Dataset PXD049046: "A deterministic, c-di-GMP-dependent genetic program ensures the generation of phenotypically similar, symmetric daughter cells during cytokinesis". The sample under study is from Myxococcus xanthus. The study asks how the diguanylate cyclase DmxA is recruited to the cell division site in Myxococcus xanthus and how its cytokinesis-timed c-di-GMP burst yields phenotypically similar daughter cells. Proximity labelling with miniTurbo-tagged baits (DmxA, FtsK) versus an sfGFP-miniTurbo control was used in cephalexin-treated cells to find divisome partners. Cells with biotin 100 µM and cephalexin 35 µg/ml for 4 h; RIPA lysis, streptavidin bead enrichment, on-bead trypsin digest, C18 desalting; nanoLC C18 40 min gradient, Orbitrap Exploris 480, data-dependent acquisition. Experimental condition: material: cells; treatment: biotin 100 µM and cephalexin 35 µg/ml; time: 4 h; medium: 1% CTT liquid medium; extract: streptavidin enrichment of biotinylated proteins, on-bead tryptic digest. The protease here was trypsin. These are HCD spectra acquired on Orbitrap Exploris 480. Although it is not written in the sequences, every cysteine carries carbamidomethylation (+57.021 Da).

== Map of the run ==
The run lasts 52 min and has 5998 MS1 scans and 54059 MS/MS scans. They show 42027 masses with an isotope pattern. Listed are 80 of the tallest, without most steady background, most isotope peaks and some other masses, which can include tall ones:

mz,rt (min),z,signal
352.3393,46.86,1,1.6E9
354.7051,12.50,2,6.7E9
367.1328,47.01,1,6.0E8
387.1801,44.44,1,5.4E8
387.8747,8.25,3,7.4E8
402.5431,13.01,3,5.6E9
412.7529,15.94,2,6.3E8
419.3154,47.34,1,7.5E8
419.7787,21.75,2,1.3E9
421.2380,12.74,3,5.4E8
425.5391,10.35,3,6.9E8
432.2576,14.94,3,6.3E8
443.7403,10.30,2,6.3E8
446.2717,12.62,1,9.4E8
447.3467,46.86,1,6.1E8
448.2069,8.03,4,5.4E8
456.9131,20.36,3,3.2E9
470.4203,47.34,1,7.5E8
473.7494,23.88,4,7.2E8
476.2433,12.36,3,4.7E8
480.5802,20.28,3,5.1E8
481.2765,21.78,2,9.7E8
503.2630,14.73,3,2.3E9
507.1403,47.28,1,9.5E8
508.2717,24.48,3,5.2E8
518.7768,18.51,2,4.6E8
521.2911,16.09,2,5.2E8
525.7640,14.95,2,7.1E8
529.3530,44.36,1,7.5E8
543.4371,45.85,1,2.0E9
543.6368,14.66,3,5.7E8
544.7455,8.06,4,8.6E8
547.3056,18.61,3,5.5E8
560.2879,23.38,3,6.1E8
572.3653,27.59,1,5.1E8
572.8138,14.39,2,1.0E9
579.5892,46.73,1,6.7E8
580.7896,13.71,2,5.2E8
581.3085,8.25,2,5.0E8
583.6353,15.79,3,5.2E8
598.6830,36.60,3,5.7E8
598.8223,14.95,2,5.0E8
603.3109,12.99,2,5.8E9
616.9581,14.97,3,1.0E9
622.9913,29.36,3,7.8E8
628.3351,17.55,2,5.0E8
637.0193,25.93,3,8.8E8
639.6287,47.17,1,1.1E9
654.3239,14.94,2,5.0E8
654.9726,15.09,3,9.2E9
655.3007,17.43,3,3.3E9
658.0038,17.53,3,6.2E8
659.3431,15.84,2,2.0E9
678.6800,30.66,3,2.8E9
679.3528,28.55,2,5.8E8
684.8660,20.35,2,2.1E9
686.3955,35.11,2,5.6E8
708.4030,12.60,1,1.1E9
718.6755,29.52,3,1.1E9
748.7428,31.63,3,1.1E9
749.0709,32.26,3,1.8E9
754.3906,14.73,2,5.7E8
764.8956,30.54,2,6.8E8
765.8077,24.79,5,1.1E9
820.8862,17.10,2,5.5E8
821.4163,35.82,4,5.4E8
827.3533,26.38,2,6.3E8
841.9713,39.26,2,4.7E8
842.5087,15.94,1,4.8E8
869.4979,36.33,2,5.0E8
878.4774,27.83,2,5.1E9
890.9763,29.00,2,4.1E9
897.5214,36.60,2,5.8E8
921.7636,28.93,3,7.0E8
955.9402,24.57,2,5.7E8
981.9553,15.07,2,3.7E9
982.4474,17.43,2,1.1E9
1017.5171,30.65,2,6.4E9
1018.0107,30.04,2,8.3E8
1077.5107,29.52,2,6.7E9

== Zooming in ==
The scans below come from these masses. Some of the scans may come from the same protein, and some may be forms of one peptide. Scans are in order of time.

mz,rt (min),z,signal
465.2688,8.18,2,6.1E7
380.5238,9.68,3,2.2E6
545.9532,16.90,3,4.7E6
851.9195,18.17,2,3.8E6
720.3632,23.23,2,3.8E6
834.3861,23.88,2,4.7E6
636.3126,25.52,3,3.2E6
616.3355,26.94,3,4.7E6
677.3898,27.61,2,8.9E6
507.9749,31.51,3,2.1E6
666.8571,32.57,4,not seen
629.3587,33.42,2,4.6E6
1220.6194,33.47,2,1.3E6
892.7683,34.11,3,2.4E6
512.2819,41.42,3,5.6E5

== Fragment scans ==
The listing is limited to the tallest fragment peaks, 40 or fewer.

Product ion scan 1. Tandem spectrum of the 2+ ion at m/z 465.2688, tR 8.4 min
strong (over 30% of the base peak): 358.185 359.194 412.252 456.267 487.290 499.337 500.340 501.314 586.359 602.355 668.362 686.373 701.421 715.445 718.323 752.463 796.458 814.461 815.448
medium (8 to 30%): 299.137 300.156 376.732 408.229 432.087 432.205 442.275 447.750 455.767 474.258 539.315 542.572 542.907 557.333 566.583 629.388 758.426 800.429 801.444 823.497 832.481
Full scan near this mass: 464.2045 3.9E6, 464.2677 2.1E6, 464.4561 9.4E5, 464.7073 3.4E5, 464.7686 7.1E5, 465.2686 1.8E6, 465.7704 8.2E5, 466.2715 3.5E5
Identified fragments:
474.258  y4
602.355  y5
701.421  y6
557.333  b5
686.373  b6
814.461  b7
539.315  b5-H2O
668.362  b6-H2O
796.458  b7-H2O
456.267  prec-H2O^2
359.194  KTE internal
487.290  KTEK internal
Top hit: EVVKTEKP
Conf.: very strong
Lower-ranked matches: -
Source protein: UTP--glucose-1-phosphate uridylyltransferase (galU, Q1DCE1)

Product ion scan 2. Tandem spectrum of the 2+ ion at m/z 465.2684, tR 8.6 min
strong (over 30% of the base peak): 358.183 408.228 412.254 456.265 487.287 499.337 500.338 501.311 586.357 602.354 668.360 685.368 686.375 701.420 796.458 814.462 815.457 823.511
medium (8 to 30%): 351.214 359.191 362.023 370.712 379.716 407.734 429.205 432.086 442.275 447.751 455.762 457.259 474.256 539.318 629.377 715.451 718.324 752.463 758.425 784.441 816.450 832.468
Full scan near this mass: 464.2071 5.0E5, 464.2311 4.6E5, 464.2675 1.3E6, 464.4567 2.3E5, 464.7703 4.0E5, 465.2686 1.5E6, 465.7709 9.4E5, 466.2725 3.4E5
The same precursor as scan 1 and at about the same time. The peaks in common include scan 1's b6, b7, y4, y5 and y6.
Identified fragments:
474.256  y4
602.354  y5
701.420  y6
351.214  y6^2
686.375  b6
814.462  b7
407.734  b7^2
539.318  b5-H2O
668.360  b6-H2O
796.458  b7-H2O
456.265  prec-H2O^2
359.191  KTE internal
487.287  KTEK internal
Top hit: EVVKTEKP
Conf.: very strong
Lower-ranked matches: -
Source protein: UTP--glucose-1-phosphate uridylyltransferase (galU, Q1DCE1)

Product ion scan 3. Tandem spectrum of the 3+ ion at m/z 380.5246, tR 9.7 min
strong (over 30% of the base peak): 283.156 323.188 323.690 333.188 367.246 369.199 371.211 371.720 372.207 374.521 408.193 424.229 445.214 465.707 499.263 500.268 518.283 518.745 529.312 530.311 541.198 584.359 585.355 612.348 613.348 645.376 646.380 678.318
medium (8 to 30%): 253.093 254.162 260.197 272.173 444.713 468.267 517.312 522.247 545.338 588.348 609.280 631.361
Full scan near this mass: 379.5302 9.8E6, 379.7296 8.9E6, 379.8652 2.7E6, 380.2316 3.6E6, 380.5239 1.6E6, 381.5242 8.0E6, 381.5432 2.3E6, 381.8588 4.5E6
Identified fragments:
369.199  y3
468.267  y4
424.229  y7^2
283.156  y7^3
541.198  b4-H2O
374.521  prec-H2O^3
Top hit: EYHEIVHGR
Conf.: strong
Lower-ranked matches: -
Source protein: Lipoprotein (MXAN_4844, Q1D2W8)

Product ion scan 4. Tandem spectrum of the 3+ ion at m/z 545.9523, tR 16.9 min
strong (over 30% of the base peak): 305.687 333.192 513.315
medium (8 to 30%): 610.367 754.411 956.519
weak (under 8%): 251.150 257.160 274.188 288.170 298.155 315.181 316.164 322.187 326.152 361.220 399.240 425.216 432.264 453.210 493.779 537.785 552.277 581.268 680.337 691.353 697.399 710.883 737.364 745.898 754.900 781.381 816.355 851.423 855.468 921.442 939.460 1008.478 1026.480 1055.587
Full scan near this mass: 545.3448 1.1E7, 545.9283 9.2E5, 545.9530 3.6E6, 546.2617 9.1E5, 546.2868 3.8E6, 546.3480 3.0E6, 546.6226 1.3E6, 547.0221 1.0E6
Identified fragments:
513.315  y4
257.160  y4^2
610.367  y5
305.687  y5^2
697.399  y6
754.411  y7
855.468  y8
956.519  y9
1055.587  y10
710.883  y13^2
581.268  b6
680.337  b7
781.381  b8
939.460  b10
1026.480  b11
399.240  y3-NH3
921.442  b10-H2O
1008.478  b11-H2O
251.150  LH internal
453.210  SDLH internal
Top hit: GASDLHVTTGSPPQLR
Conf.: very strong
Lower-ranked matches: -
Source protein: PilT (pilT, Q6LE25)

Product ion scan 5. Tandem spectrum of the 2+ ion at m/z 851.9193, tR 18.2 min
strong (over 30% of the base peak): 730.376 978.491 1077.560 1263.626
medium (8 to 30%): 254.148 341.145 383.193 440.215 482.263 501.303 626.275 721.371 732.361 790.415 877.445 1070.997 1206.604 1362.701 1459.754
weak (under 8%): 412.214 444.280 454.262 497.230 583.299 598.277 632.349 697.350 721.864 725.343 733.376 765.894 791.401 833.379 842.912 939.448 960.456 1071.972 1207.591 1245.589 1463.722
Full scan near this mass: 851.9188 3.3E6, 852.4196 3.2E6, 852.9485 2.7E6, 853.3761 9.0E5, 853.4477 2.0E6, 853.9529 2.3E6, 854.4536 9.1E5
Identified fragments:
444.280  y4
501.303  y5
632.349  y6
790.415  y8
877.445  y9
978.491  y10
1077.560  y11
1206.604  y12
1263.626  y13
1362.701  y14
1459.754  y15
730.376  y15^2
765.894  y16^2
341.145  b4
440.215  b5
497.230  b6
626.275  b7
725.343  b8
721.371  y15-H2O^2
721.864  y15-NH3^2
697.350  a8
842.912  prec-H2O^2
254.148  PVG internal
383.193  PVGE internal
482.263  PVGEV internal
Top hit: DGAPVGEVTSGTMGPTVK
Conf.: very strong
Lower-ranked matches: -
Source protein: Aminomethyltransferase (gcvT, Q1D7X4)

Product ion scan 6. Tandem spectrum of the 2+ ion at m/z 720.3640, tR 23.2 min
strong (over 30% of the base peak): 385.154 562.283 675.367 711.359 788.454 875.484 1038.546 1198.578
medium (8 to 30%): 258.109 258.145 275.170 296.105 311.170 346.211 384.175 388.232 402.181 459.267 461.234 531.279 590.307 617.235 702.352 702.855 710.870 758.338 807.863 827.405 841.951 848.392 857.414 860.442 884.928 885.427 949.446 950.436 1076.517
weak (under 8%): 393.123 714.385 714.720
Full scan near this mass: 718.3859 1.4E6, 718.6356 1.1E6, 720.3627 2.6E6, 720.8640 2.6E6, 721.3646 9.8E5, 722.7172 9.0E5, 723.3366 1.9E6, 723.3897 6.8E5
Identified fragments:
275.170  y2
346.211  y3
461.234  y4
562.283  y5
675.367  y6
788.454  y7
875.484  y8
1038.546  y9
1198.578  y10
402.181  b3
258.145  y2-NH3
385.154  b3-NH3
860.442  b7-H2O
1076.517  b9-H2O
711.359  prec-H2O^2
Top hit: QLCYSILTDAQK
Conf.: very strong
Lower-ranked matches: -
Source protein: PilT (pilT, Q6LE25)

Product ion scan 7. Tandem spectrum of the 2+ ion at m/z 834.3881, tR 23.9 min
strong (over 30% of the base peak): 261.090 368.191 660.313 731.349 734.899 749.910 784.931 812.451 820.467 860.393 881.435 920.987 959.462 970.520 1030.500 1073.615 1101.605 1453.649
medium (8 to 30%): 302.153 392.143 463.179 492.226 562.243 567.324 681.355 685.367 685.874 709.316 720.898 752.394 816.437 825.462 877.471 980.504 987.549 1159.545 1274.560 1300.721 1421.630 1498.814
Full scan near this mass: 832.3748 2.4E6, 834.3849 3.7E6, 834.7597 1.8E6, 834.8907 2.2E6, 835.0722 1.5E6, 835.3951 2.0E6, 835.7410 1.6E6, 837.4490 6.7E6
Identified fragments:
492.226  y5
660.313  y7
731.349  y8
860.393  y9
959.462  y10
1030.500  y11
1159.545  y12
1274.560  y13
1421.630  y14
709.316  b6
392.143  FDE internal
463.179  FDEA internal
Top hit: FVFDEAVEAPAGCAGK
Conf.: very strong
Lower-ranked matches: -
Source protein: Beta-ketoacyl synthase family protein (MXAN_5868, Q1D018)

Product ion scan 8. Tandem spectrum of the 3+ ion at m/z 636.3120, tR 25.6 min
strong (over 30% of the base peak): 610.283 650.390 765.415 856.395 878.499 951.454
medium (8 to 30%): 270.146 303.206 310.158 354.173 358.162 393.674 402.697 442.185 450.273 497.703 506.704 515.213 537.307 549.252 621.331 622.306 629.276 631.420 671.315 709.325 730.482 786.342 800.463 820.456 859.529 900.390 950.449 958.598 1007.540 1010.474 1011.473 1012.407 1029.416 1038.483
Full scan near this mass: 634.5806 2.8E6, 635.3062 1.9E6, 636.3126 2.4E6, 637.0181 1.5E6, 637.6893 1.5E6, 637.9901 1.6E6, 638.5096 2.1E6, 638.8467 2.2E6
Identified fragments:
303.206  y3
450.273  y4
537.307  y5
650.390  y6
765.415  y7
878.499  y8
1007.540  y9
671.315  b5
786.342  b6
393.674  b6^2
900.390  b7
1029.416  b8
515.213  b8^2
629.276  b10^2
442.185  b7-NH3^2
1012.407  b8-NH3
506.704  b8-NH3^2
358.162  ELD internal
Top hit: HKFEEDNELDLSFGVK
Conf.: very strong
Lower-ranked matches: -
Source protein: PilT (pilT, Q6LE25)
Probable co-eluting peptide: TPAPDQPPFVEVGSIVKK, charge 3, m/z 637.02; its peaks: b3 270.146, b6 610.283, y7 730.482, y8 859.529, b9 951.454, y9 958.598

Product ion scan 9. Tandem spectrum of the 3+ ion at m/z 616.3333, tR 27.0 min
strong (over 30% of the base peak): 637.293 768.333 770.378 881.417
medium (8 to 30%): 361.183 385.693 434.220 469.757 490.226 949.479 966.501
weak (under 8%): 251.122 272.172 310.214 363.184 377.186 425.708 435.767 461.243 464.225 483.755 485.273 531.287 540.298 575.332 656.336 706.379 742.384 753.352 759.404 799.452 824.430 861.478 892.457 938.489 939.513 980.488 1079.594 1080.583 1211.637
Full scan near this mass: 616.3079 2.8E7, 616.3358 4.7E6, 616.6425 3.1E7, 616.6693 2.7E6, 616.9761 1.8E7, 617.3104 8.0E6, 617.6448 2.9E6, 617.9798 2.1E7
Identified fragments:
575.332  y5
706.379  y6
892.457  y7
949.479  y8
799.452  b8
469.757  b10-NH3^2
Top hit: MKKPAVGSVGWMDLTVK
Conf.: strong
Lower-ranked matches: -
Source protein: VOC domain-containing protein (Q8VQX7)
Probable co-eluting peptide: AAIRDENPVLMFEGER, charge 3, m/z 616.30; its peaks: y3 361.183, y4 490.226, y5 637.293, b6 656.336, y6 768.333, b7 770.378, y7 881.417, b9 966.501, y8 980.488

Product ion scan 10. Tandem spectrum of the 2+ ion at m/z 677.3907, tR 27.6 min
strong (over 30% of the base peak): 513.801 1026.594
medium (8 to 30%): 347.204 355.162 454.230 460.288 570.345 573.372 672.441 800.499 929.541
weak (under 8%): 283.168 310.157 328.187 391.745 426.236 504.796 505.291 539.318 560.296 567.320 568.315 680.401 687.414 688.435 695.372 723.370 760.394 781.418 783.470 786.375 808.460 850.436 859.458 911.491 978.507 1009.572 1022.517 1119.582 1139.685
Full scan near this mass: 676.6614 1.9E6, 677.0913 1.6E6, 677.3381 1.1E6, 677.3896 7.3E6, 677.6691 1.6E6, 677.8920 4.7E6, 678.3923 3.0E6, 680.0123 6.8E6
Identified fragments:
347.204  y3
460.288  y4
573.372  y5
672.441  y6
800.499  y7
929.541  y8
1026.594  y9
513.801  y9^2
1139.685  y10
570.345  y10^2
328.187  b3
783.470  y7-NH3
391.745  y7-H2O^2
1009.572  y9-NH3
504.796  y9-H2O^2
505.291  y9-NH3^2
355.162  PEQ internal
454.230  PEQV internal
680.401  PEQVLI internal
Top hit: DVLPEQVLITAR
Conf.: very strong
Lower-ranked matches: -
Source protein: Beta-ketoacyl synthase family protein (MXAN_5868, Q1D018)

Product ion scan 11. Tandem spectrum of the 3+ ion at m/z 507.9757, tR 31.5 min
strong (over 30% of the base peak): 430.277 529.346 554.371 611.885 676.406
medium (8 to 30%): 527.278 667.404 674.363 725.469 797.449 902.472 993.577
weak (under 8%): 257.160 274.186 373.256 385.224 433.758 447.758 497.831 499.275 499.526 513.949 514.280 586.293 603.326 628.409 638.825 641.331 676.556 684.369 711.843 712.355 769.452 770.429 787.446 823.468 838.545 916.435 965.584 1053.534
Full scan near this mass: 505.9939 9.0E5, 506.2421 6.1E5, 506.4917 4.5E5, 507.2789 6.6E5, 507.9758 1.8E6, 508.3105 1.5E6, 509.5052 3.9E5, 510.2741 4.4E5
Identified fragments:
274.186  y2
373.256  y3
430.277  y4
529.346  y5
628.409  y6
725.469  y7
838.545  y8
497.831  y9^2
554.371  y10^2
611.885  y11^2
676.406  y12^2
684.369  b6
797.449  b7
447.758  b8^2
993.577  b9
257.160  y2-NH3
667.404  y12-H2O^2
769.452  a7
965.584  a9
Top hit: GLEDLRLPVVGVVR
Conf.: very strong
Lower-ranked matches: -
Source protein: Diiron oxygenase (MXAN_1292, Q1DCS4)
Probable co-eluting peptide: LDLAEIWR, charge 2, m/z 508.28; its peaks: y4 603.326, y5 674.363, y6 787.446, y7 902.472

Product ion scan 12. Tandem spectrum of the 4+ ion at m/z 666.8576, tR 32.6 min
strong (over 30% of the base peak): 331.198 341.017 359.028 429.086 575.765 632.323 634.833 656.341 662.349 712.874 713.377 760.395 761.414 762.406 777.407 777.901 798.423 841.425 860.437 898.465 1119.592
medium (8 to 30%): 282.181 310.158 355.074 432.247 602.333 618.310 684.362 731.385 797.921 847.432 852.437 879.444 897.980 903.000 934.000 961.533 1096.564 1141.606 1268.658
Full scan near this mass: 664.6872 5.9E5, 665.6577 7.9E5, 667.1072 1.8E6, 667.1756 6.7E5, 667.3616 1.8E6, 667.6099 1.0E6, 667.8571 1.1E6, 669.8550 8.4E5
Identified fragments:
331.198  y3
432.247  y4
1096.564  y10
1268.658  y12
634.833  y12^2
684.362  y13^2
712.874  y14^2
762.406  y15^2
797.921  y16^2
903.000  y18^2
602.333  y18^3
731.385  b7
860.437  b8
1141.606  b11
713.377  b7-H2O
662.349  prec-H2O^4
282.181  PIA internal
798.423  y16^2 M+1
Top hit: GFKPLGMEPIAVGVTADADHIITPSK
Conf.: strong
Lower-ranked matches: -
Source protein: Beta-ketoacyl synthase family protein (MXAN_5868, Q1D018)

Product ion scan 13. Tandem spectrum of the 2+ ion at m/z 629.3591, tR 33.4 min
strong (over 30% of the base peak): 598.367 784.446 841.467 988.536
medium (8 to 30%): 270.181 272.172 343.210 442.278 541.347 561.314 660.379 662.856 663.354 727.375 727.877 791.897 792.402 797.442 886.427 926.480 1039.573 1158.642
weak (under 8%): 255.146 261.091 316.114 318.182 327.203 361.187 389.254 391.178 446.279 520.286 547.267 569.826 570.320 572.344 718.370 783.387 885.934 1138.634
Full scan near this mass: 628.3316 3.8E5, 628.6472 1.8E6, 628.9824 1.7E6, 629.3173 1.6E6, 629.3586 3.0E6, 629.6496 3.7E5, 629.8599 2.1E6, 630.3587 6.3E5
Identified fragments:
272.172  y2
343.210  y3
442.278  y4
541.347  y5
598.367  y6
784.446  y7
841.467  y8
988.536  y9
1158.642  y11
270.181  b3
255.146  y2-NH3
318.182  GIF internal
327.203  GVVA internal
391.178  FGW internal
Top hit: VGIFGWGVVAPR
Conf.: very strong
Lower-ranked matches: -
Source protein: Beta-ketoacyl synthase family protein (MXAN_5868, Q1D018)
Probable co-eluting peptide: LGMEEGEVIEHVWLSR, charge 3, m/z 628.65; its peaks: y4 561.314, y5 660.379, y6 797.442, y7 926.480, y8 1039.573, y9 1138.634

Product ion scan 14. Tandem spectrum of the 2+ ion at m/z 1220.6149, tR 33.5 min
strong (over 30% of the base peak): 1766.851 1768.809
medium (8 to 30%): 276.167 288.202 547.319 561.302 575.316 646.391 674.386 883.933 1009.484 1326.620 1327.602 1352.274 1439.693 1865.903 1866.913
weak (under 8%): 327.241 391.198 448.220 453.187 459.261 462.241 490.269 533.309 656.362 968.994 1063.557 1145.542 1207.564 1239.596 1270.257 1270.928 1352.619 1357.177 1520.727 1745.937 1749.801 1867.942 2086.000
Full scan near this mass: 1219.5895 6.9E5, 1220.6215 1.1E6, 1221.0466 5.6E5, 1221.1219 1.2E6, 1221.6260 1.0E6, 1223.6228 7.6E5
Identified fragments:
288.202  y2
1009.484  y9
1239.596  y11
1326.620  y12
1439.693  y13
1766.851  y16
883.933  y16^2
1865.903  y17
2086.000  y19
575.316  b6
674.386  b7
1749.801  y16-NH3
547.319  a6
646.391  a7
391.198  GIGY internal
1866.913  y17 M+1
Top hit: AIGIGYVPTELSTEGSTFDVDIR
Conf.: strong
Lower-ranked matches: -
Source protein: Aminomethyltransferase (gcvT, Q1D7X4)

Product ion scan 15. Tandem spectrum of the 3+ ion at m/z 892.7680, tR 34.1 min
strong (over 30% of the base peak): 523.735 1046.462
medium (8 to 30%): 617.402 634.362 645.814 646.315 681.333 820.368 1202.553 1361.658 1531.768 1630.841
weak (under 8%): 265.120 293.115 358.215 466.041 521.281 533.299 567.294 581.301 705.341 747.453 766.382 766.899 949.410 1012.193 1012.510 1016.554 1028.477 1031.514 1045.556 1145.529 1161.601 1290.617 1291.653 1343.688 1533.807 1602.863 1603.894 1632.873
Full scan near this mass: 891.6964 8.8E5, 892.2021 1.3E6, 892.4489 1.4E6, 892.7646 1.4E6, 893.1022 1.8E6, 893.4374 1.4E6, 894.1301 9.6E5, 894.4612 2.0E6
Identified fragments:
533.299  y5
705.341  y7
820.368  y8
949.410  y9
1046.462  y10
523.735  y10^2
1145.529  y11
1202.553  y12
293.115  b2
581.301  b9^2
1290.617  b10
645.814  b10^2
1361.658  b11
681.333  b11^2
1531.768  b13
766.382  b13^2
1630.841  b14
265.120  a2
646.315  b10^2 M+1
Top hit: EYLDELREIEAIGVPEDGDVESAK
Conf.: strong
Lower-ranked matches: -
Source protein: Beta-ketoacyl synthase family protein (MXAN_5868, Q1D018)

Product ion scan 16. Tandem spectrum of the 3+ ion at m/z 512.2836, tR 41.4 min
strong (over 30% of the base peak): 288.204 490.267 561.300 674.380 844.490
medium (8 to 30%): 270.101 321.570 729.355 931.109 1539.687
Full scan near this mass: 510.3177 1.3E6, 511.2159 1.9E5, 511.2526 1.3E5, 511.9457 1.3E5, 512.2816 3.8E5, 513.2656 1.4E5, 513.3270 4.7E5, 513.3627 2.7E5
Identified fragments:
288.204  y2
490.267  y4
561.300  y5
674.380  y6
844.490  y8
729.355  b8-H2O
Top hit: DALAATFGILASDLR picked at isotope +1
Conf.: strong
Lower-ranked matches: -
Source protein: SWIM-type domain-containing protein (BHS09_00630, A0AAE6FUF1)

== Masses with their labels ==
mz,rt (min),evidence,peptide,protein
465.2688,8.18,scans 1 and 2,EVVKTEKP,galU
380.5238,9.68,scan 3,EYHEIVHGR,Lipoprotein (Q1D2W8)
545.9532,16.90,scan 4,GASDLHVTTGSPPQLR,pilT
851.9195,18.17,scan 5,DGAPVGEVTSGTMGPTVK,gcvT
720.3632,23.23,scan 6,QLCYSILTDAQK,pilT
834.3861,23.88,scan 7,FVFDEAVEAPAGCAGK,Beta-ketoacyl synthase family protein (Q1D018)
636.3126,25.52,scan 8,HKFEEDNELDLSFGVK,pilT
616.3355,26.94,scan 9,MKKPAVGSVGWMDLTVK,VOC domain-containing protein (Q8VQX7)
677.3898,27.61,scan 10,DVLPEQVLITAR,Beta-ketoacyl synthase family protein (Q1D018)
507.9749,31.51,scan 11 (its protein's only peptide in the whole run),GLEDLRLPVVGVVR,Diiron oxygenase (Q1DCS4) (rests on one peptide)
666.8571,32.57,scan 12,GFKPLGMEPIAVGVTADADHIITPSK,Beta-ketoacyl synthase family protein (Q1D018)
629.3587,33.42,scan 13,VGIFGWGVVAPR,Beta-ketoacyl synthase family protein (Q1D018)
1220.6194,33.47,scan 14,AIGIGYVPTELSTEGSTFDVDIR,gcvT
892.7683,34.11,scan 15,EYLDELREIEAIGVPEDGDVESAK,Beta-ketoacyl synthase family protein (Q1D018)
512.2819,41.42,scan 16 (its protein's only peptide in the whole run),DALAATFGILASDLR picked at isotope +1,SWIM-type domain-containing protein (A0AAE6FUF1) (rests on one peptide)

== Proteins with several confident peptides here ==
- Scans 4, 6 and 8: 3 peptides of PilT (pilT, Q6LE25). These scans cover residues 15-30 and 50-77 of its 372 residues.
- Scans 5 and 14: 2 peptides of Aminomethyltransferase (gcvT, Q1D7X4). These scans cover residues 304-321 and 323-345 of its 362 residues.
- Scans 7, 10, 12, 13 and 15: 5 peptides of Beta-ketoacyl synthase family protein (MXAN_5868, Q1D018). These scans cover residues 4-15, 194-217, 360-385, 428-439 and 488-503 of its 522 residues.